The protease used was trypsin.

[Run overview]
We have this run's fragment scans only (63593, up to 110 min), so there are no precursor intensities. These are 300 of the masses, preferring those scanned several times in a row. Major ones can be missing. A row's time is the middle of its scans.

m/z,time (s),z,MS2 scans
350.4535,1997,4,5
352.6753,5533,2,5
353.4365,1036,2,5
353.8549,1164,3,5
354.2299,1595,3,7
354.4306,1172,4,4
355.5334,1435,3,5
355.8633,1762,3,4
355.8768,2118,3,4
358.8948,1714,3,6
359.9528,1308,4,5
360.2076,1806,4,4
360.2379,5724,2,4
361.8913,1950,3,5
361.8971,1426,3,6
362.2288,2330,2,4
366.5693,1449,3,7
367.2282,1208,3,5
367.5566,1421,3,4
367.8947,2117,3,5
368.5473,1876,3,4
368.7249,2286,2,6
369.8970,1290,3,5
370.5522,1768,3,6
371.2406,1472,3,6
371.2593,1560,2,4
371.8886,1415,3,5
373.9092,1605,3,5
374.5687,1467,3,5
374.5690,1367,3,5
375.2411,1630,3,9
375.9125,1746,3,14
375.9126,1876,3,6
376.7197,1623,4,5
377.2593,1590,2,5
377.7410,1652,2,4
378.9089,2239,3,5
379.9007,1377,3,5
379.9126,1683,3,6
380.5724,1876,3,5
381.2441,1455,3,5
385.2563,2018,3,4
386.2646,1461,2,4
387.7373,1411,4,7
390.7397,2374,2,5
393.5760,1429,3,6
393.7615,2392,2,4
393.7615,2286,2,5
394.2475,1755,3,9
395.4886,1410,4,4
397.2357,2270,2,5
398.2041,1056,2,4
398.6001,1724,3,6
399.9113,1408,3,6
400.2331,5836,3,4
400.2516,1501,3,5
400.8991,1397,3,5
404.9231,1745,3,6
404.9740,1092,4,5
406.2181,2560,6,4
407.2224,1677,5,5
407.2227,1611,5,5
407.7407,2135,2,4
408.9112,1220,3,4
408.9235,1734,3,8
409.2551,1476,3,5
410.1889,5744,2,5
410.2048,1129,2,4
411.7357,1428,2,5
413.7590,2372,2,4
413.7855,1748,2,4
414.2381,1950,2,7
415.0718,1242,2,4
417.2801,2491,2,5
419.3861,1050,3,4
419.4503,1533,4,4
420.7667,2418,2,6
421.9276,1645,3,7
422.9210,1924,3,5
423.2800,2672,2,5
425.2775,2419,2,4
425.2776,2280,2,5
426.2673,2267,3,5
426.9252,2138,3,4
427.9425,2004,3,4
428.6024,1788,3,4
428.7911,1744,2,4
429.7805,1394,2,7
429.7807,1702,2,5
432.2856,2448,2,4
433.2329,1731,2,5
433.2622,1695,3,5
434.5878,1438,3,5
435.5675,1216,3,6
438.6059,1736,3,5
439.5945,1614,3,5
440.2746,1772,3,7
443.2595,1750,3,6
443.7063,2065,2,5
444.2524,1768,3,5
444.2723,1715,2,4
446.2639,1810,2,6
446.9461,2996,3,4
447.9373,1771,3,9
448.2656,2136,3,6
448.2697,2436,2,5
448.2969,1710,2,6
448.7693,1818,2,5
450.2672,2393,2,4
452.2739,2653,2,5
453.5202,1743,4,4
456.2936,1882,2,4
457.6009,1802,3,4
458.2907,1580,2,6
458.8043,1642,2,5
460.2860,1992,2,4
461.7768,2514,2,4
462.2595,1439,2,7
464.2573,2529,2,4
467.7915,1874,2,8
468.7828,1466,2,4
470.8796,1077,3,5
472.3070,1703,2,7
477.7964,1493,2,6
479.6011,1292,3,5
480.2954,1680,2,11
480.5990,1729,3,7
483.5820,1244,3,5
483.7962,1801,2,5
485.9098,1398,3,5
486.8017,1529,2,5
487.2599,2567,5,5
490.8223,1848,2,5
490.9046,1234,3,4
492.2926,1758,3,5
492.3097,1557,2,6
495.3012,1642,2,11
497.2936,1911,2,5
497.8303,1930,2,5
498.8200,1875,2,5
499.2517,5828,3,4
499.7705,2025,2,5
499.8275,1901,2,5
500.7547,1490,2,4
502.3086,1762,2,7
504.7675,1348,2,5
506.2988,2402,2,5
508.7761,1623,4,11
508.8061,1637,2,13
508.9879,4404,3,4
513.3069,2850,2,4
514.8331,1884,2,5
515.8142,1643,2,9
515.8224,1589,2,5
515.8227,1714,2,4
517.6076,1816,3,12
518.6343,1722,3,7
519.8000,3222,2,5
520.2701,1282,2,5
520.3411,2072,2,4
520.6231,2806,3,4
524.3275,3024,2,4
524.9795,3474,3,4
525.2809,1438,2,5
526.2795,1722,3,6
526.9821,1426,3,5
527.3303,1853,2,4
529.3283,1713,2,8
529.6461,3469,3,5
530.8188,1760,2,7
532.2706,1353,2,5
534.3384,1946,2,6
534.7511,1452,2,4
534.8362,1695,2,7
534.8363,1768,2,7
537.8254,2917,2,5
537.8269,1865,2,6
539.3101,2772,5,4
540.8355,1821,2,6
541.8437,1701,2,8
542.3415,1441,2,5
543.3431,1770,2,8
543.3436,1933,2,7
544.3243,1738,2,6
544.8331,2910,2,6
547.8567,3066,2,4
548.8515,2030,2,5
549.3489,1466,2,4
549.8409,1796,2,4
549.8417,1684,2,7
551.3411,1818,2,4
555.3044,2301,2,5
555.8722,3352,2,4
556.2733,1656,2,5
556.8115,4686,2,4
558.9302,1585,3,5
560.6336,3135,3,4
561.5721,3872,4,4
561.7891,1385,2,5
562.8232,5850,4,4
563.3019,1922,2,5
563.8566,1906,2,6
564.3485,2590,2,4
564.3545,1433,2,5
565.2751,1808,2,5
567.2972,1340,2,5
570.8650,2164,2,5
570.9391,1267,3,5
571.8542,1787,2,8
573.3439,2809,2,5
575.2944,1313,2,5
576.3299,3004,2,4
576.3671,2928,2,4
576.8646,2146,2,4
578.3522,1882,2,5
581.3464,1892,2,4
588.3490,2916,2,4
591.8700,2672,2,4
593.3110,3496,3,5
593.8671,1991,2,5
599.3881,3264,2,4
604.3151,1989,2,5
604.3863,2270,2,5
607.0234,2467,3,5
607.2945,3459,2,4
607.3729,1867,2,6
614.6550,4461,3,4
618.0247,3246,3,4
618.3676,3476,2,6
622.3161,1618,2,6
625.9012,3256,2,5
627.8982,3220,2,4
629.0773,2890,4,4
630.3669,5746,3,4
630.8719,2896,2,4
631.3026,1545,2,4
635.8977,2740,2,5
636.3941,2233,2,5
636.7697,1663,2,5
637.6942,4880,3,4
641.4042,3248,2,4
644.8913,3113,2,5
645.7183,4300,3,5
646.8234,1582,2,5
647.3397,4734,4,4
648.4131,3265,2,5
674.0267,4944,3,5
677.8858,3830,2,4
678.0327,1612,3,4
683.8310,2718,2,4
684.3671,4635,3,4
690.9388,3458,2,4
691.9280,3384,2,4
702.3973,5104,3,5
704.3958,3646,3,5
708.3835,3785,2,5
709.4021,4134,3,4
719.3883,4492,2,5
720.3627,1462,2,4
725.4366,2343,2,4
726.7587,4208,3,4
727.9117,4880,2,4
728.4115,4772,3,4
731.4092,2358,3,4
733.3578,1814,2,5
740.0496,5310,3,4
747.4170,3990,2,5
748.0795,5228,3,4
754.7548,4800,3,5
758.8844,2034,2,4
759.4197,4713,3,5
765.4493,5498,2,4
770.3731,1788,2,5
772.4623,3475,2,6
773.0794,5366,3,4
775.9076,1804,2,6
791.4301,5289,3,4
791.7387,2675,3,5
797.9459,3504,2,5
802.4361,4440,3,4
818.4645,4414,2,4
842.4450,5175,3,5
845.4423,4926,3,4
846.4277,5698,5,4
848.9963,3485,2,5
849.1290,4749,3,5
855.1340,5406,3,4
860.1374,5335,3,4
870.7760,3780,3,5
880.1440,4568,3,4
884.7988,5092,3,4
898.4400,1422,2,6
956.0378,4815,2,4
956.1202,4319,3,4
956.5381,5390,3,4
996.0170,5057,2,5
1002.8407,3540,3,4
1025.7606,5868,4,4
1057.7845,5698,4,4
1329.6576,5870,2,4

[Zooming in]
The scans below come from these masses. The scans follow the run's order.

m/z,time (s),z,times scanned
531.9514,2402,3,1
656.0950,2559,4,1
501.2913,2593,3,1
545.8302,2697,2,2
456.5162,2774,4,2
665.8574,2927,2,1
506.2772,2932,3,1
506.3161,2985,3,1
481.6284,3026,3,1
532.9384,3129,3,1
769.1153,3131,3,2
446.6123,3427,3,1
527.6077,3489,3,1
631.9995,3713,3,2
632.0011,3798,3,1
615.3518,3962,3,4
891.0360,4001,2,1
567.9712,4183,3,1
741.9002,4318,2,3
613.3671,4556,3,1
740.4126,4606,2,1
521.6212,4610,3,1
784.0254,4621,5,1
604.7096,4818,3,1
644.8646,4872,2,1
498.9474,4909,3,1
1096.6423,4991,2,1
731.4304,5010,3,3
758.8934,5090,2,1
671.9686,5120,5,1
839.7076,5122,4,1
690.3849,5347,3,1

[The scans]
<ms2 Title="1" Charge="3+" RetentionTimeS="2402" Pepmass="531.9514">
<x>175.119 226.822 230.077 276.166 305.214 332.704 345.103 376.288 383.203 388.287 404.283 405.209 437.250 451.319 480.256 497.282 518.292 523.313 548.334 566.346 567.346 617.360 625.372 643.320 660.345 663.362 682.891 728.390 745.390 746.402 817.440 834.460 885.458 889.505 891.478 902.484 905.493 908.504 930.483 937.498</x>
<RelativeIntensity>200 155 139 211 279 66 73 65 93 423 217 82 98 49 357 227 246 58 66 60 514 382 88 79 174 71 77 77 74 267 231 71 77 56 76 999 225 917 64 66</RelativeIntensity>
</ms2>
Interpretation: NDDK(+304.21)AEVIETR
Probability: 99%
Next best: none in contention
Identified fragments:
y1	175.119
b2	230.077
y2	276.166
whole tag	305.214
b3	345.103
y3	405.209
y4	518.292
y5	617.360
y8++	625.372
int. DDK(+304.21)	663.362
y9++	682.891
y6-H2O	728.390
y6	746.402
y7	817.440

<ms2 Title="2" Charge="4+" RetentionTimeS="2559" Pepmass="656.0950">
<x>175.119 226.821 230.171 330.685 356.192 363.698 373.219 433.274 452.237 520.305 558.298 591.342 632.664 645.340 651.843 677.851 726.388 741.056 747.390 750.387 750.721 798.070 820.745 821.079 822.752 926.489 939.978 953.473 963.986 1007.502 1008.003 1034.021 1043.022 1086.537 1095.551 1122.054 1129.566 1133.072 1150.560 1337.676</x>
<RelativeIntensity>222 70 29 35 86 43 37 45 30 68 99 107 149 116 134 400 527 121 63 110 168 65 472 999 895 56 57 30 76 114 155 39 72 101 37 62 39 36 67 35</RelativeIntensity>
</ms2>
Interpretation: (+304.21)-GASASFTGQRPGGFNRPAGGAPTR
Probability: 90%
Next best: none in contention
Identified fragments:
y1	175.119
y3-NH3	356.192
y8++	363.698
y3	373.219
b2	433.274
y14+++	452.237
b3	520.305
y6	558.298
b4	591.342
b16+++	632.664
parent-NH3++++	651.843
y14++	677.851
y8	726.388
y15-NH3++	747.390
b21+++	750.387
b21+++ iso1	750.721
b7	926.489
b16-NH3++	939.978
y19-NH3++	963.986
y20-NH3++	1007.502
y20-NH3++ iso1	1008.003
y21-NH3++	1043.022
y22-NH3++	1086.537
y23-NH3++	1122.054
y14-NH3	1337.676

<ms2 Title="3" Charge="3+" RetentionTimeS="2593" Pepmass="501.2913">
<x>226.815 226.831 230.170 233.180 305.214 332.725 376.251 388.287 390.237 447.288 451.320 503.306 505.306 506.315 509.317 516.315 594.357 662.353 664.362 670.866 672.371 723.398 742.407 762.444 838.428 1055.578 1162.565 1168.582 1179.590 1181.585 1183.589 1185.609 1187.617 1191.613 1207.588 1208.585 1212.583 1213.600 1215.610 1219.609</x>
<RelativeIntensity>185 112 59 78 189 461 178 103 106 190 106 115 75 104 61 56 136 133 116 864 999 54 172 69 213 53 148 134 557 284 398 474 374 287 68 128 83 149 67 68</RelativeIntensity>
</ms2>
Interpretation: (+304.21)-AAFEDK(+304.21)GR
Probability: 99%
Next best: none in contention
Identified fragments:
whole tag	305.214
y3++	332.725
b1	376.251
y4++	390.237
b2	447.288
b3	594.357
b4	723.398
y4-NH3	762.444
b5	838.428
y6	1055.578

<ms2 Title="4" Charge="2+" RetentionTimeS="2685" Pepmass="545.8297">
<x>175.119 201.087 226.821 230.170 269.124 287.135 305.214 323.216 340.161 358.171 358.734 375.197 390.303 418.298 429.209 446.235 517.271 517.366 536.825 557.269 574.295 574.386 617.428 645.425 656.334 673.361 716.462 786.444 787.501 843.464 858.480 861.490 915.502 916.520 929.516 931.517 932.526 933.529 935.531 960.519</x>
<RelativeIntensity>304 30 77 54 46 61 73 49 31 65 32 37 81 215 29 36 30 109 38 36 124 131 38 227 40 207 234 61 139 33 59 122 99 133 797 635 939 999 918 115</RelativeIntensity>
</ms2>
Interpretation: (+304.21)-LVGAAAER
Probability: 99%
Next best: none in contention
Identified fragments:
y1	175.119
y2-NH3	287.135
whole tag	305.214
y3-NH3	358.171
y3	375.197
a1	390.303
b1	418.298
y4-NH3	429.209
y4	446.235
y5	517.271
b2	517.366
parent-H2O++	536.825
y6-NH3	557.269
y6	574.295
b3	574.386
a4	617.428
b4	645.425
y7-NH3	656.334
y7	673.361
b5	716.462
b6	787.501

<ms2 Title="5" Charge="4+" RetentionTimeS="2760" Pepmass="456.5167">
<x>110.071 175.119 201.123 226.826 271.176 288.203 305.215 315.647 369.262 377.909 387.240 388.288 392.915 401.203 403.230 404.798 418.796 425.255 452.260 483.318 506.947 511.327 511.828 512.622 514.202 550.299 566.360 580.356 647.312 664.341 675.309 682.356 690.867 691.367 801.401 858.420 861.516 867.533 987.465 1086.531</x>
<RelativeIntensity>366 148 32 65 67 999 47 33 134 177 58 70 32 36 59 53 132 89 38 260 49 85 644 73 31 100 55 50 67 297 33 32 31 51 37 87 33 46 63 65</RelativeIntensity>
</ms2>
Interpretation: (+304.21)-K(+304.21)VEGHNFDIR
Probability: 99%
Next best: none in contention
Identified fragments:
imm H	110.071
y1	175.119
y2-NH3	271.176
y2	288.203
whole tag	305.215
b1++	369.262
b5+++	387.240
y6++	401.203
y3	403.230
b2++	418.796
b6+++	425.255
parent-NH3++++	452.260
b3++	483.318
b4++	511.828
b8+++	512.622
int. HNFD	514.202
y4	550.299
b5++	580.356
y5-NH3	647.312
y5	664.341
y6	801.401
y7	858.420
y8	987.465
y9	1086.531

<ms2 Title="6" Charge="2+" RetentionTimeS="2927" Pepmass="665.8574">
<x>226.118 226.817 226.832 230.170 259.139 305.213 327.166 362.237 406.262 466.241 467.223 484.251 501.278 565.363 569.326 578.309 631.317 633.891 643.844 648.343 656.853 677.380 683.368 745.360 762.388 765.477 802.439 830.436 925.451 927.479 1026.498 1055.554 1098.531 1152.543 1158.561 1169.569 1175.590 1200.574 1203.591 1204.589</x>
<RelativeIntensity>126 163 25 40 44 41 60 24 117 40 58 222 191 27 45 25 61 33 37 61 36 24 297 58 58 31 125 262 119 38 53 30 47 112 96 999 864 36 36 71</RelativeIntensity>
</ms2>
Interpretation: (+304.21)-TYNFPQTR
Probability: 99%
Next best: none in contention
Identified fragments:
y2-NH3	259.139
whole tag	305.213
int. PQT	327.166
b1	406.262
y4-NH3	484.251
y4	501.278
b2	569.326
y5-NH3	631.317
y5	648.343
parent-H2O++	656.853
b3	683.368
y6-NH3	745.360
y6	762.388
a4	802.439
b4	830.436
y7	925.451
b6	1055.554

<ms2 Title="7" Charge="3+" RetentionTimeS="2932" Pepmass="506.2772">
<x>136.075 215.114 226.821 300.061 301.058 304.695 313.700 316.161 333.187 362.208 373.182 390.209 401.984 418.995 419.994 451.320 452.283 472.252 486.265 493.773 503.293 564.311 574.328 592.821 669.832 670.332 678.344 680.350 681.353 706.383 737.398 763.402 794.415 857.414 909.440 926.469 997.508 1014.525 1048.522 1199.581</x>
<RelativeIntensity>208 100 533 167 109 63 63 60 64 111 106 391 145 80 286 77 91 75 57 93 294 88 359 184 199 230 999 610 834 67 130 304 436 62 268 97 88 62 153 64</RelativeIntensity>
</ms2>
Interpretation: (+304.21)-FRDGYAIGTGR
Probability: 99%
Next best: none in contention
Identified fragments:
imm Y	136.075
y2-NH3	215.114
b2++	304.695
y3-NH3	316.161
y3	333.187
b3++	362.208
y4-NH3	373.182
y4	390.209
b1	452.283
b5++	472.252
y5-NH3	486.265
y5	503.293
b7++	564.311
y6	574.328
b8++	592.821
b3-NH3	706.383
y7	737.398
b4-NH3	763.402
y8	794.415
y9	909.440
b5-NH3	926.469
b6-NH3	997.508
b6	1014.525
y10-NH3	1048.522

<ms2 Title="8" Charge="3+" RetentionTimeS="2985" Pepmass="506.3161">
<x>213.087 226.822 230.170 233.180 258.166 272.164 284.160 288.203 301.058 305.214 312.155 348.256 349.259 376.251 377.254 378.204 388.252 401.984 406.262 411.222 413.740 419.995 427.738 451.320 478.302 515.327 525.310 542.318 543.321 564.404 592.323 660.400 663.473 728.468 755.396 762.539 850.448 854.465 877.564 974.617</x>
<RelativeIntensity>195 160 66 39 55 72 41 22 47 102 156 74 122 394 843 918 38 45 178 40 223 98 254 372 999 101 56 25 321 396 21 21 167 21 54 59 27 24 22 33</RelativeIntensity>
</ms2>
Interpretation: (+304.21)-THPDVVIK(+304.21)
Probability: 99%
Next best: none in contention
Identified fragments:
int. PD	213.087
b2++	272.164
whole tag	305.214
int. PDV	312.155
b4++	378.204
b1	406.262
int. PDVV	411.222
b5++	427.738
y1	451.320
a2	515.327
b2-H2O	525.310
b2	543.321
y2	564.404
y3	663.473
b4	755.396
y4	762.539
b5	854.465
y5	877.564
y6	974.617

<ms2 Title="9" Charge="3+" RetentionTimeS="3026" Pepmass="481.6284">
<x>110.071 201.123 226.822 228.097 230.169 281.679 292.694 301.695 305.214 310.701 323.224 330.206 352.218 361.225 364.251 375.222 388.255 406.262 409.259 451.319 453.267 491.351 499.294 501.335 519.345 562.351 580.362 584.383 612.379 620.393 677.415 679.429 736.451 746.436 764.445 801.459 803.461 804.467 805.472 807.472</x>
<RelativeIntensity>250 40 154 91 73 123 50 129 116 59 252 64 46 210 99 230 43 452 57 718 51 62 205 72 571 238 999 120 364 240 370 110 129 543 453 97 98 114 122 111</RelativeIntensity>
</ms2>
Interpretation: (+304.21)-TITGSVEK(+304.21)
Probability: 99%
Next best: none in contention
Identified fragments:
y2-H2O++	281.679
whole tag	305.214
y4-NH3++	375.222
b1	406.262
y1	451.319
a2	491.351
b2-H2O	501.335
b2	519.345
y2-H2O	562.351
y2	580.362
b3	620.393
b4	677.415
y3	679.429
a5	736.451
b5-H2O	746.436
b5	764.445
y5-H2O	805.472

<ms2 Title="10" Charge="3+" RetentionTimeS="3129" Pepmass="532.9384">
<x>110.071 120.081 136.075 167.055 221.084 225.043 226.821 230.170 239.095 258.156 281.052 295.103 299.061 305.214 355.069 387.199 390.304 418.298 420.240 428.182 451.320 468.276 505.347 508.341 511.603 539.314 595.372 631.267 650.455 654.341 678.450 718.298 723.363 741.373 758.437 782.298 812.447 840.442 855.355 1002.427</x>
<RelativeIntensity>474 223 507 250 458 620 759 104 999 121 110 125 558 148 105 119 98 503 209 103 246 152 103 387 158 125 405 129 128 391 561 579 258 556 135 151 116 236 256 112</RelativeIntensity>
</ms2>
Interpretation: (+304.21)-IIFHSEDEM(+15.99)R
Probability: 90%
Next best: none in contention
Identified fragments:
imm H	110.071
imm F	120.081
y2-CH4SO	258.156
whole tag	305.214
y3-CH4SO	387.199
a1	390.304
b1	418.298
parent-CH4SO+++	511.603
y5-CH4SO	631.267
a3	650.455
b3	678.450
y6-CH4SO	718.298
y6	782.298
y7-CH4SO	855.355
y8-CH4SO	1002.427

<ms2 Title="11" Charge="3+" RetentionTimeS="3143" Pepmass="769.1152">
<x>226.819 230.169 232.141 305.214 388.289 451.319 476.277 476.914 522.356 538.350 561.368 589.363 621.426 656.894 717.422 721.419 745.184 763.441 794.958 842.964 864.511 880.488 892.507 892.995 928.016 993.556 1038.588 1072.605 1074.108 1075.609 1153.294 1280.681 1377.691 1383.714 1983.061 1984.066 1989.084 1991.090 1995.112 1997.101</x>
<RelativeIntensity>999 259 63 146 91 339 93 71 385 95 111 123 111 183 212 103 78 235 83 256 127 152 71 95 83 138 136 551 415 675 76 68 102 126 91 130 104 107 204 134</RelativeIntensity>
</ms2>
Interpretation: (+304.21)-GNLQYK(+304.21)ENEVAK(+304.21)
Probability: 99%
Next best: none in contention
Identified fragments:
whole tag	305.214
y1	451.319
b2	476.277
y2	522.356
a3	561.368
b3	589.363
y3	621.426
b6++	656.894
b4	717.422
b7++	721.419
parent-NH3+++	763.441
y8++	794.958
b9++	842.964
y5	864.511
b5	880.488
b10++	892.507
b11++	928.016
y6	993.556

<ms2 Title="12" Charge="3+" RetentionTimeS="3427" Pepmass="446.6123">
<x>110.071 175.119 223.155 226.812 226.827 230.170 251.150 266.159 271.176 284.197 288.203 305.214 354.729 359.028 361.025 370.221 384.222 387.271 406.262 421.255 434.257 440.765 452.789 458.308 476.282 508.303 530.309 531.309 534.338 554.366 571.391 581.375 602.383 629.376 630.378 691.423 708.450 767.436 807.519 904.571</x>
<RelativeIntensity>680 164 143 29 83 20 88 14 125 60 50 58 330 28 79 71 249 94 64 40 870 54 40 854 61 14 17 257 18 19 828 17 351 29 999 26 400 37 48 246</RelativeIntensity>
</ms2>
Interpretation: (+304.21)-EPVHIAVLR
Probability: 99%
Next best: none in contention
Identified fragments:
imm H	110.071
y1	175.119
int. HI-CO	223.155
int. HI	251.150
y2-NH3	271.176
int. IAV	284.197
y2	288.203
whole tag	305.214
y6++	354.729
b4++	384.222
y3	387.271
a1	406.262
int. VHIA	421.255
b1	434.257
b5++	440.765
y8++	452.789
y4	458.308
b6++	476.282
b2	531.309
y5-NH3	554.366
y5	571.391
a3	602.383
b3	630.378
y6-NH3	691.423
y6	708.450
b4	767.436
y7	807.519
y8	904.571

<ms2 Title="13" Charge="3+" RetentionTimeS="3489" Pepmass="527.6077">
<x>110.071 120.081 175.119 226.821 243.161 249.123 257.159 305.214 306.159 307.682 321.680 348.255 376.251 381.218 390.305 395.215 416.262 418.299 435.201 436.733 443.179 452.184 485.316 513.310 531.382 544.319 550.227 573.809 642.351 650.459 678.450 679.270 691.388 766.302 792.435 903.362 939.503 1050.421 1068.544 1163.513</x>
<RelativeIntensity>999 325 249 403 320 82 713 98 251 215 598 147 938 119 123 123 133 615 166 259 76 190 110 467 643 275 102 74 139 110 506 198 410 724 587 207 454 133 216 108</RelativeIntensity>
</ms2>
Compared with scan 10, the neutral mass is about 15.99 Da lighter. The peaks in common include scan 10's b1 and b3. Moved by the same mass: that scan's y6 to 766.302.
Interpretation: (+304.21)-IIFHSEDEMR
Probability: 99%
Next best: none in contention
Identified fragments:
imm H	110.071
imm F	120.081
y1	175.119
whole tag	305.214
y2	306.159
a1	390.305
b1	418.299
y3	435.201
y7-H2O++	443.179
y7++	452.184
b2	531.382
y4	550.227
b7++	573.809
a3	650.459
b3	678.450
y5	679.270
y6	766.302
y7	903.362
y8	1050.421
y9	1163.513
Probable second peptide in the scan: (+304.21)-AHEFTFQQLR/3 at m/z 527.62, with y3 416.262, b2 513.310, y4 544.319, b3 642.351, y5 691.388, y6 792.435, y7 939.503, y8 1068.544

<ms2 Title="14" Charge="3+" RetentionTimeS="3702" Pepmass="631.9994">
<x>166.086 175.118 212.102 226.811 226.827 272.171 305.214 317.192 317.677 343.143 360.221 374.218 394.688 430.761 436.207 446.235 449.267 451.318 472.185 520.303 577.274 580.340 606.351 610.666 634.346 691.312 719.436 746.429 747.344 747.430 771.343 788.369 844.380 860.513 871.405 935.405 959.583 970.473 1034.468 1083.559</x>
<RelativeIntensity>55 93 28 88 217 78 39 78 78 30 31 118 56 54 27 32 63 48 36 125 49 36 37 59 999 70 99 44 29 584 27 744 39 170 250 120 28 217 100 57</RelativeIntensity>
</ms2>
Interpretation: (+304.21)-GSANILVM(+15.99)PNMEAAR
Probability: 99%
Next best: none in contention
Identified fragments:
y1	175.118
int. PN	212.102
whole tag	305.214
y3	317.192
int. PNM	343.143
y7++	394.688
y4	446.235
b2	449.267
int. PNME	472.185
b3	520.303
y5	577.274
a4	606.351
parent-CH4SO+++	610.666
b4	634.346
y6	691.312
a5	719.436
b5	747.430
y7-NH3	771.343
y7	788.369
b6	860.513
y8-CH4SO	871.405
y8	935.405
b7	959.583
y9-CH4SO	970.473
y9	1034.468
y10-CH4SO	1083.559

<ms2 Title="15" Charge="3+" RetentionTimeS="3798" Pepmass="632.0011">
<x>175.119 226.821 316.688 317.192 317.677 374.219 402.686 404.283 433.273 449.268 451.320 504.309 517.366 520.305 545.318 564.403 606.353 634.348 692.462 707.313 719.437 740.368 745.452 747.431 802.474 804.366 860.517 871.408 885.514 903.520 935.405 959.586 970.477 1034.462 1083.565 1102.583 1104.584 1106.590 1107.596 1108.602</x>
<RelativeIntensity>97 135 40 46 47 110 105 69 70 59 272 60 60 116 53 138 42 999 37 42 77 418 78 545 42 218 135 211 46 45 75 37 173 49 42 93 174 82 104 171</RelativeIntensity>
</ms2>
Same precursor as scan 14, but 2 min later. A modification may sit on another residue here, which would move the fragments between the two sites. Shared peaks include scan 14's b3, b4, b5, b6, b7, y1, y3 and y8.
Interpretation: (+304.21)-GSANILVMPNM(+15.99)EAAR
Probability: 99%
Next best: none in contention
Identified fragments:
y1	175.119
y3	317.192
y7++	402.686
b2	449.268
b3	520.305
a4	606.353
b4	634.348
y6	707.313
a5	719.437
y7-CH4SO	740.368
b5	747.431
y7	804.366
b6	860.517
y8-CH4SO	871.408
y8	935.405
b7	959.586
y9-CH4SO	970.477
y10-CH4SO	1083.565
Probable second peptide in the scan: (+304.21)-QAQIGTIDAQIK(+304.21)/3 at m/z 632.05, with y1 451.320, b2 504.309, y2 564.403, y3 692.462, b4 745.452, b5 802.474, b6 903.520

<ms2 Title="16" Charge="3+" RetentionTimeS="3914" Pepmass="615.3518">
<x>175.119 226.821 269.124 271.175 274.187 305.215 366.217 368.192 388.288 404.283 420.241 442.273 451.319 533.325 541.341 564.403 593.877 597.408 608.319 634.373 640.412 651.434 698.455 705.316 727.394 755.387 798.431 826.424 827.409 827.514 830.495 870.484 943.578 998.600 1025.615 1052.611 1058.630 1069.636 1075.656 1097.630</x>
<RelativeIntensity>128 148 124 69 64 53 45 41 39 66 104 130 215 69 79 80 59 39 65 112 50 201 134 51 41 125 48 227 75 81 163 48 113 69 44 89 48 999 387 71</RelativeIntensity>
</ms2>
Interpretation: (+304.21)-N(+0.98)TSFAPGNVSIK(+304.21)
Probability: 99%
Next best: none in contention
Identified fragments:
int. PGN	269.124
whole tag	305.215
int. PGNV	368.192
b1	420.241
y1	451.319
y2	564.403
b3	608.319
y3	651.434
a4	727.394
b4	755.387
a5	798.431
b5	826.424

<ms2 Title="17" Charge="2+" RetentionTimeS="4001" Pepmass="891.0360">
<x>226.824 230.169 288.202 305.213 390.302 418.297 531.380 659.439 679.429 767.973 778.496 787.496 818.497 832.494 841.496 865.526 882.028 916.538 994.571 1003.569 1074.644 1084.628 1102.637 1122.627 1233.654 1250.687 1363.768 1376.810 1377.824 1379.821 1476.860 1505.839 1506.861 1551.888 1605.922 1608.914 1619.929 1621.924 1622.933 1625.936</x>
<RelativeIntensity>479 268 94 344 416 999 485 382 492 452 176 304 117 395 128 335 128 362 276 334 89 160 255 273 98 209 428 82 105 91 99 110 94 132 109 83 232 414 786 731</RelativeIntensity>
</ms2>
Interpretation: (+304.21)-ILQQESVK(+304.21)EV
Probability: 99%
Next best: none in contention
Identified fragments:
whole tag	305.213
a1	390.302
b1	418.297
b2	531.380
b3	659.439
y3	679.429
b8++	767.973
y4	778.496
b4	787.496
b9++	832.494
y5	865.526
parent-H2O++	882.028
b5	916.538
y6	994.571
b6	1003.569
a7	1074.644
b7-H2O	1084.628
b7	1102.637
y7	1122.627
y8-NH3	1233.654
y8	1250.687
y9	1363.768

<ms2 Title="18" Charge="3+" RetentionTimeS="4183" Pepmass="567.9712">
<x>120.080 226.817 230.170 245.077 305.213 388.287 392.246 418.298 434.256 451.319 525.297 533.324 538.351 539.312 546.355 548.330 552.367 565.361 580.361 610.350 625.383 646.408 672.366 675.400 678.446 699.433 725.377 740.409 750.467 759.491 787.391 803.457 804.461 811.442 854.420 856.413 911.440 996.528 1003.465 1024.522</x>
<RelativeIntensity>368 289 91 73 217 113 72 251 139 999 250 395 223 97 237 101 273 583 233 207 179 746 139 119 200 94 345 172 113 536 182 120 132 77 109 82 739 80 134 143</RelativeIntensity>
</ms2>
Interpretation: (+304.21)-GYFDSEFTK(+304.21)
Probability: 99%
Next best: none in contention
Identified fragments:
imm F	120.080
whole tag	305.213
y1	451.319
b2	525.297
y2	552.367
b3	672.366
y3	699.433
b4	787.391
y4-NH3	811.442
b5-H2O	856.413
b6	1003.465
Probable second peptide in the scan: (+304.21)-EVILMADSSK(+304.21)/3 at m/z 567.66, with b2 533.324, y2 538.351, y3 625.383, b3 646.408, y4 740.409, b4 759.491

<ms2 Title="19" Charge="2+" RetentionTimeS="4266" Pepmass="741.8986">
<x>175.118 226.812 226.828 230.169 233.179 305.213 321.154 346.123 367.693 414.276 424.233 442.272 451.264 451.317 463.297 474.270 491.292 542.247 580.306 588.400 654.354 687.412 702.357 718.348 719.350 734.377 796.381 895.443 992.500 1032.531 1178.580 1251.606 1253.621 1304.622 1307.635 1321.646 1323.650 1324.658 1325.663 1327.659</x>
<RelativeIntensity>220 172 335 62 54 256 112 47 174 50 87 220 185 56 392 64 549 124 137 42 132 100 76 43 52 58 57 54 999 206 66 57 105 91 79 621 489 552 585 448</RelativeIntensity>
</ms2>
Interpretation: (+304.21)-WPVSEEIYR
Probability: 99%
Next best: none in contention
Identified fragments:
y1	175.118
whole tag	305.213
y2-NH3	321.154
int. SEE	346.123
y3	451.264
a1	463.297
b1	491.292
int. PVSEE	542.247
y4	580.306
b3	687.412
y6	796.381
y7	895.443
y8	992.500
b6	1032.531

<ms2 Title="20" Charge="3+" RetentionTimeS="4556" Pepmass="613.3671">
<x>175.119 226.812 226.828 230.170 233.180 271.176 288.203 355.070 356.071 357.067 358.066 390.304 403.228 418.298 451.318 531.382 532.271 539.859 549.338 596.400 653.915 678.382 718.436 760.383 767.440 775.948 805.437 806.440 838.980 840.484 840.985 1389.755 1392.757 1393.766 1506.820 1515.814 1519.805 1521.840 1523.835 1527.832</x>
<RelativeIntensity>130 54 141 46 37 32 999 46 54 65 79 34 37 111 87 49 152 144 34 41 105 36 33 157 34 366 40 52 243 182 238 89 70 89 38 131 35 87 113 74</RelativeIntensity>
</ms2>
Interpretation: (+304.21)-ILK(+304.21)DLDEDIR
Probability: 99%
Next best: none in contention
Identified fragments:
y1	175.119
y2-NH3	271.176
y2	288.203
a1	390.304
y3	403.228
b1	418.298
b2	531.382
y4	532.271
b4++	539.859
b5++	596.400
b6++	653.915
b7++	718.436
y6	760.383
b8-NH3++	767.440
b8++	775.948

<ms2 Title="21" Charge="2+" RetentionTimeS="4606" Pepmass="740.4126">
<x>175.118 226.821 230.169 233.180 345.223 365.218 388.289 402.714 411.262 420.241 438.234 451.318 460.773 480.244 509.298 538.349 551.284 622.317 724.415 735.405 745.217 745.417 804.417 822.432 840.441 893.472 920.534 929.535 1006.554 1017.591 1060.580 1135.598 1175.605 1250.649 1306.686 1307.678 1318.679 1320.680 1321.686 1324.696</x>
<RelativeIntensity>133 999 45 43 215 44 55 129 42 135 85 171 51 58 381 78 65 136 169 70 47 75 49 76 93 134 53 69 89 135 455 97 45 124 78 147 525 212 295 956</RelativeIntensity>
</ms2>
Interpretation: (+304.21)-DMALSALEIGR
Probability: 99%
Next best: none in contention
Identified fragments:
y1	175.118
y3	345.223
b1	420.241
b2	551.284
b3	622.317
b4	735.405
y7	745.417
b5-H2O	804.417
b5	822.432
b6	893.472
y9	929.535
b7	1006.554
y10	1060.580
b8	1135.598

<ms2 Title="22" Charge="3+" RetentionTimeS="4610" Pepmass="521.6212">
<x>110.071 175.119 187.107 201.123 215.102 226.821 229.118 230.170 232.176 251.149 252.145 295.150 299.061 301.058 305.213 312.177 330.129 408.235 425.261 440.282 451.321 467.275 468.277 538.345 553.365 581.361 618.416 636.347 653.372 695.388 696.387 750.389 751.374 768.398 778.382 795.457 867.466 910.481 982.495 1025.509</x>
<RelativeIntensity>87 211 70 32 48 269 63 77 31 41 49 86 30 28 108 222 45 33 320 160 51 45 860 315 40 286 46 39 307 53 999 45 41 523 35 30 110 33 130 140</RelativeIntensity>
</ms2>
Interpretation: (+304.21)-YIDVDDLLHR
Probability: 99%
Next best: none in contention
Identified fragments:
imm H	110.071
y1	175.119
int. DV-CO	187.107
int. ID-CO	201.123
int. DV	215.102
int. ID	229.118
int. LH	251.149
y2-NH3	295.150
whole tag	305.213
y2	312.177
int. DVD	330.129
y3-NH3	408.235
y3	425.261
a1	440.282
b1	468.277
y4	538.345
a2	553.365
b2	581.361
y5-NH3	636.347
y5	653.372
b3	696.387
y6-H2O	750.389
y6-NH3	751.374
y6	768.398
b4	795.457
y7	867.466
b5	910.481
y8	982.495
b6	1025.509

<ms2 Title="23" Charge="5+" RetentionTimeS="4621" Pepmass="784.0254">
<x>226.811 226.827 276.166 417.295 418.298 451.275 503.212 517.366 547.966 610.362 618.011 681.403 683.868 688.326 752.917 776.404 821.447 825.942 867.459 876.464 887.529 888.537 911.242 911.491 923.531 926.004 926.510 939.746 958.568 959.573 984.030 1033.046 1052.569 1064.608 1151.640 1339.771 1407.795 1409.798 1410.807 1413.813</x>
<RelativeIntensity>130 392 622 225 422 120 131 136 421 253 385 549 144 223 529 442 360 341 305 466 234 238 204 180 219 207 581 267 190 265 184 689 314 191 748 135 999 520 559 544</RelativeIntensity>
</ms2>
Interpretation: (+304.21)-LGERDNISFGTGVTVVDPLHGDIVK(+304.21)PAEDTR
Probability: 90%
Next best: none in contention
Identified fragments:
y2	276.166
b1	418.298
y4-NH3	503.212
y12+++	547.966
y14+++	618.011
y6	688.326
y11++	752.917
b12++	776.404
y12++	821.447
b13++	825.942
b14-H2O++	867.459
b14++	876.464
b15++	926.004
y14++	926.510
y15++	984.030
b17++	1033.046
Probable second peptide in the scan: (+304.21)-IVELEAPQLPR/2 at m/z 784.97, with b2 517.366, y5 610.362, y6 681.403, b5 888.537, y8 923.531, b6 959.573, y9 1052.569, y10 1151.640

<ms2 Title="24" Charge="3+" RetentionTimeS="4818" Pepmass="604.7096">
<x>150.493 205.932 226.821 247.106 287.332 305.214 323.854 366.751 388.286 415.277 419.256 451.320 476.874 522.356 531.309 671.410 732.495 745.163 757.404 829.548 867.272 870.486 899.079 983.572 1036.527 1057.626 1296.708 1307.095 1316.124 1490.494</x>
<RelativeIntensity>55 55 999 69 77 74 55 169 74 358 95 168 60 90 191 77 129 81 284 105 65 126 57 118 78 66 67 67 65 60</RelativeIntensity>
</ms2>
Interpretation: (+304.21)-PEPEILPPLAK(+304.21)
Probability: 99%
Next best: none in contention
Identified fragments:
whole tag	305.214
y4++	366.751
y5++	415.277
y1	451.320
y2	522.356
b2	531.309
y4	732.495
b4	757.404
y5	829.548
b5	870.486
b6	983.572

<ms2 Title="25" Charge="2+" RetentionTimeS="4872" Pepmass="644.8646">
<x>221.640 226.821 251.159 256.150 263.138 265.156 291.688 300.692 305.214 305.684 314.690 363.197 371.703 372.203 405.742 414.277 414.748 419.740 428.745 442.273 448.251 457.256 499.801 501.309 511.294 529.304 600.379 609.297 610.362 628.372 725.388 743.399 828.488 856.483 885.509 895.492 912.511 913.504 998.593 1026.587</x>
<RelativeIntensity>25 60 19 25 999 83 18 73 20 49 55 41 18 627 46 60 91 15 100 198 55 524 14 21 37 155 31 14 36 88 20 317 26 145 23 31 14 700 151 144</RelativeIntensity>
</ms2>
Interpretation: (+304.21)-HSVDLGIPF
Probability: 99%
Next best: none in contention
Identified fragments:
y2	263.138
whole tag	305.214
b4-H2O++	363.197
b4++	372.203
a1	414.277
b5-H2O++	419.740
b5++	428.745
b1	442.273
b6-H2O++	448.251
b6++	457.256
a2	501.309
b2-H2O	511.294
b2	529.304
a3	600.379
b3-H2O	610.362
b3	628.372
b4-H2O	725.388
b4	743.399
a5	828.488
b5	856.483
a6	885.509
b6-H2O	895.492
b6	913.504
a7	998.593
b7	1026.587

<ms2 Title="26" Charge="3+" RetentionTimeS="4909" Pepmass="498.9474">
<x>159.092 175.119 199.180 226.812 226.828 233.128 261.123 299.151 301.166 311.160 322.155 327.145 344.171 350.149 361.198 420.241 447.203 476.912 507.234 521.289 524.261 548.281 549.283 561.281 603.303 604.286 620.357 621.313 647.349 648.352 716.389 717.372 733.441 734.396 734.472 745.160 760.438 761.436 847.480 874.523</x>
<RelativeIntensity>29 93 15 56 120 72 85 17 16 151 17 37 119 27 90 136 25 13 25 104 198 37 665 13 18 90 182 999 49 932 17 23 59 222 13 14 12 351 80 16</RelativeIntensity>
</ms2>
Interpretation: (+304.21)-DEVILPYWR
Probability: 99%
Next best: none in contention
Identified fragments:
imm W	159.092
y1	175.119
int. PY-CO	233.128
int. PY	261.123
y4++	311.160
int. YW-CO	322.155
y2-NH3	344.171
int. YW	350.149
y2	361.198
b1	420.241
int. PYW	447.203
y3-NH3	507.234
a2	521.289
y3	524.261
b2	549.283
y4-H2O	603.303
y4-NH3	604.286
a3	620.357
y4	621.313
b3	648.352
y5-NH3	717.372
a4	733.441
y5	734.396
b4	761.436
y6	847.480
b5	874.523

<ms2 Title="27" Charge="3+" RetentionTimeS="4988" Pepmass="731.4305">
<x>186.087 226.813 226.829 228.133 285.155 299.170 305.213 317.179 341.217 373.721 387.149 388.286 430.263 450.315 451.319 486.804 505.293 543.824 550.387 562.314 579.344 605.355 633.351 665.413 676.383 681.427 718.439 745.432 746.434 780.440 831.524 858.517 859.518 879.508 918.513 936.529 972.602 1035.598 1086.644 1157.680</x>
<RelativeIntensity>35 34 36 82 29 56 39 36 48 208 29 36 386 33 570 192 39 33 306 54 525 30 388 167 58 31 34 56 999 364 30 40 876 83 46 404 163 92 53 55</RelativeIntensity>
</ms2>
Interpretation: (+304.21)-AEGALLINAVGVDDVK(+304.21)
Probability: 99%
Next best: none in contention
Identified fragments:
int. NA	186.087
int. IN	228.133
int. NAV	285.155
int. INA	299.170
whole tag	305.213
int. LIN	341.217
int. GVDD	387.149
y1	451.319
b2	505.293
y2	550.387
b3	562.314
a4	605.355
b4	633.351
y3	665.413
a5	718.439
b5	746.434
y4	780.440
a6	831.524
b6	859.518
y5	879.508
y6-H2O	918.513
y6	936.529
b7	972.602
y7	1035.598
b8	1086.644
b9	1157.680

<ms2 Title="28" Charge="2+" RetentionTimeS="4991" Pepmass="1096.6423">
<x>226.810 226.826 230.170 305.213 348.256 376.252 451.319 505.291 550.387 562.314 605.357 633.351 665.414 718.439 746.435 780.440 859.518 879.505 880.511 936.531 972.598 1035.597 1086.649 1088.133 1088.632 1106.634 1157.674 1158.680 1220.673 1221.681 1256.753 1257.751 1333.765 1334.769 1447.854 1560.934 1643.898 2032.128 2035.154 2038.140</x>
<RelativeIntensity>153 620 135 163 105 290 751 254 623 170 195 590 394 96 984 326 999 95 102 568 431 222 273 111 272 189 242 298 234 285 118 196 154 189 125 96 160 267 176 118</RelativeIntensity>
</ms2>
The same neutral mass as scan 27, at another charge and at about the same time. Shared peaks include that scan's b9, y1, y2, y3, y4, y5, y6 and y7.
Interpretation: (+304.21)-AEGALLINAVGVDDVK(+304.21)
Probability: 99%
Next best: none in contention
Identified fragments:
whole tag	305.213
a1	348.256
b1	376.252
y1	451.319
b2	505.291
y2	550.387
b3	562.314
a4	605.357
b4	633.351
y3	665.414
a5	718.439
b5	746.435
y4	780.440
b6	859.518
y5	879.505
y5 iso1	880.511
y6	936.531
b7	972.598
y7	1035.597
b8	1086.649
parent-NH3++	1088.133
y8-H2O	1088.632
y8	1106.634
b9	1157.674
b9 iso1	1158.680
y9	1220.673
y9 iso1	1221.681
b10	1256.753
y10	1333.765
y10 iso1	1334.769

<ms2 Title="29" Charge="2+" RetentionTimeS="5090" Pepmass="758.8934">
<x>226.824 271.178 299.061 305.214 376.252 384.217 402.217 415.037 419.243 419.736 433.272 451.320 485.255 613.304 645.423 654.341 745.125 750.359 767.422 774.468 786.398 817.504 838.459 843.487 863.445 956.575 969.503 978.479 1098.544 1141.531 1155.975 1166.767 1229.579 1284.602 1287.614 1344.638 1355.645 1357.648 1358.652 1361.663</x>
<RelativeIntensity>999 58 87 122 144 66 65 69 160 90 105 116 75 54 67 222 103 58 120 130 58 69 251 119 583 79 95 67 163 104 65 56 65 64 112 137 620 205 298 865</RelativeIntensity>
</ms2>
Interpretation: (+304.21)-AYDLAMEMIR
Probability: 99%
Next best: none in contention
Identified fragments:
y2-NH3	271.178
whole tag	305.214
b1	376.252
y3-NH3	402.217
y3	419.243
b3	654.341
y6	750.359
b4	767.422
b5	838.459
y7	863.445
b6	969.503
y8	978.479
b7	1098.544
y9	1141.531
b8	1229.579

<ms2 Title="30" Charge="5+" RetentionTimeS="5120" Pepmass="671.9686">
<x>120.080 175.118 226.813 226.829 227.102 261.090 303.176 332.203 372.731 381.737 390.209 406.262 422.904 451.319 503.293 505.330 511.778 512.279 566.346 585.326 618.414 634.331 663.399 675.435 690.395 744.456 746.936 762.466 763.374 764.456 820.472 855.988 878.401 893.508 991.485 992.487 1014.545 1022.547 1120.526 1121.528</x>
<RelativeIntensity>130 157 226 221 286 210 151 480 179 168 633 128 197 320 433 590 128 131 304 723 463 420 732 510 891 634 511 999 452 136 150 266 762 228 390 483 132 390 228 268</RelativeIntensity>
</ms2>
Interpretation: (+304.21)-DMAK(+304.21)DPIIFAMANPEPEITPDK(+304.21)
Probability: 90%
Next best: none in contention
Identified fragments:
imm F	120.080
y3++	332.203
y1	451.319
y2	566.346
b5++	585.326
y3	663.399
b7++	690.395
b8++	746.936
b9++	820.472
b10++	855.988
Probable second peptide in the scan: (+304.21)-TVLGSMELDEMLSQR/3 at m/z 671.68, with y1 175.118, y2 303.176, y3 390.209, y4 503.293, b2 505.330, b3 618.414, y5 634.331, b4 675.435, b5 762.466, y6 763.374, y7 878.401, b6 893.508, y8 991.485, b7 1022.547, y9 1120.526

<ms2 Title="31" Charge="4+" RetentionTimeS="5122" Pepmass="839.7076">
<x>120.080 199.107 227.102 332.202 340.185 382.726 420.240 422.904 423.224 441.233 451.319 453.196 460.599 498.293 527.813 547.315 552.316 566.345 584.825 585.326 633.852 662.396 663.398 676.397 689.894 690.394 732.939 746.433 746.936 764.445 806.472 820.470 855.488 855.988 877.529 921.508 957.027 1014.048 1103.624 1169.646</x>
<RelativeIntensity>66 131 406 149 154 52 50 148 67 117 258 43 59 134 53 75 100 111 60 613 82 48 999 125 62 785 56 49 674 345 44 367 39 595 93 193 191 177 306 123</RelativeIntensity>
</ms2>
The same neutral mass as scan 30, at another charge and at about the same time. The peaks in common include scan 30's b7++, b8++, b9++, b10++, y1, y2, y3 and y3++.
Interpretation: (+304.21)-DMAK(+304.21)DPIIFAMANPEPEITPDK(+304.21)
Probability: 99%
Next best: none in contention
Identified fragments:
imm F	120.080
int. TP	199.107
int. PE	227.102
y3++	332.202
int. PEI	340.185
y4++	382.726
b1	420.240
int. PEIT	441.233
y1	451.319
int. PEPE	453.196
b4++	527.813
y7++	552.316
y2	566.345
b5++	585.326
b6++	633.852
y3	663.398
b7++	690.394
y4-H2O	746.433
b8++	746.936
y4	764.445
b9++	820.470
b10++	855.988
y5	877.529
b11++	921.508
b12++	957.027
b13++	1014.048
y7	1103.624
b5	1169.646

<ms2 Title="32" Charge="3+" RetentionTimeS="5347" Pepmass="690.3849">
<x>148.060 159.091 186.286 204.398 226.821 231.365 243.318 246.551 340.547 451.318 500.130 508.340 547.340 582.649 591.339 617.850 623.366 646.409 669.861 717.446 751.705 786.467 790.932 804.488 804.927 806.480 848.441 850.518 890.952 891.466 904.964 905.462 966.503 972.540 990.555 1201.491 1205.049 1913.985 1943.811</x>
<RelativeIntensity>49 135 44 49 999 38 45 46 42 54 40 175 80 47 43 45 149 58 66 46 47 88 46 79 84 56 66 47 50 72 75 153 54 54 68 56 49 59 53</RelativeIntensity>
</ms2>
Interpretation: (+304.21)-LEVASWLEDVDGK(+304.21)
Probability: 99%
Next best: none in contention
Identified fragments:
imm W	159.091
y1	451.318
y2	508.340
b2	547.340
y3	623.366
b3	646.409
b4	717.446
b5-H2O	786.467
y6	966.503
b6-H2O	972.540
b6	990.555

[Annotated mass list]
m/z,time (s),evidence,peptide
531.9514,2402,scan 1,NDDK(+304.21)AEVIETR
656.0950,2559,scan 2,(+304.21)-GASASFTGQRPGGFNRPAGGAPTR
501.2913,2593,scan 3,(+304.21)-AAFEDK(+304.21)GR
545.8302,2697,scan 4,(+304.21)-LVGAAAER
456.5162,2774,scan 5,(+304.21)-K(+304.21)VEGHNFDIR
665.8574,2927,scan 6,(+304.21)-TYNFPQTR
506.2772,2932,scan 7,(+304.21)-FRDGYAIGTGR
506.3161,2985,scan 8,(+304.21)-THPDVVIK(+304.21)
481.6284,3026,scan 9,(+304.21)-TITGSVEK(+304.21)
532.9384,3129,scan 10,(+304.21)-IIFHSEDEM(+15.99)R
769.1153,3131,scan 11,(+304.21)-GNLQYK(+304.21)ENEVAK(+304.21)
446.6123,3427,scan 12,(+304.21)-EPVHIAVLR
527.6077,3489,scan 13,(+304.21)-IIFHSEDEMR
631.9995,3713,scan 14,(+304.21)-GSANILVM(+15.99)PNMEAAR
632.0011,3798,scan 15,(+304.21)-GSANILVMPNM(+15.99)EAAR
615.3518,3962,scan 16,(+304.21)-N(+0.98)TSFAPGNVSIK(+304.21)
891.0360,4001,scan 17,(+304.21)-ILQQESVK(+304.21)EV
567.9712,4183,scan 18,(+304.21)-GYFDSEFTK(+304.21)
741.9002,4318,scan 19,(+304.21)-WPVSEEIYR
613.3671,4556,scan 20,(+304.21)-ILK(+304.21)DLDEDIR
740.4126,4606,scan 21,(+304.21)-DMALSALEIGR
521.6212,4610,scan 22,(+304.21)-YIDVDDLLHR
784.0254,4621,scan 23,(+304.21)-LGERDNISFGTGVTVVDPLHGDIVK(+304.21)PAEDTR
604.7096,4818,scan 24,(+304.21)-PEPEILPPLAK(+304.21)
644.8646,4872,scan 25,(+304.21)-HSVDLGIPF
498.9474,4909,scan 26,(+304.21)-DEVILPYWR
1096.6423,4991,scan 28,(+304.21)-AEGALLINAVGVDDVK(+304.21)
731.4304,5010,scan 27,(+304.21)-AEGALLINAVGVDDVK(+304.21)
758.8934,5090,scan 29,(+304.21)-AYDLAMEMIR
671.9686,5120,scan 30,(+304.21)-DMAK(+304.21)DPIIFAMANPEPEITPDK(+304.21)
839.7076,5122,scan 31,(+304.21)-DMAK(+304.21)DPIIFAMANPEPEITPDK(+304.21)
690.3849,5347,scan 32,(+304.21)-LEVASWLEDVDGK(+304.21)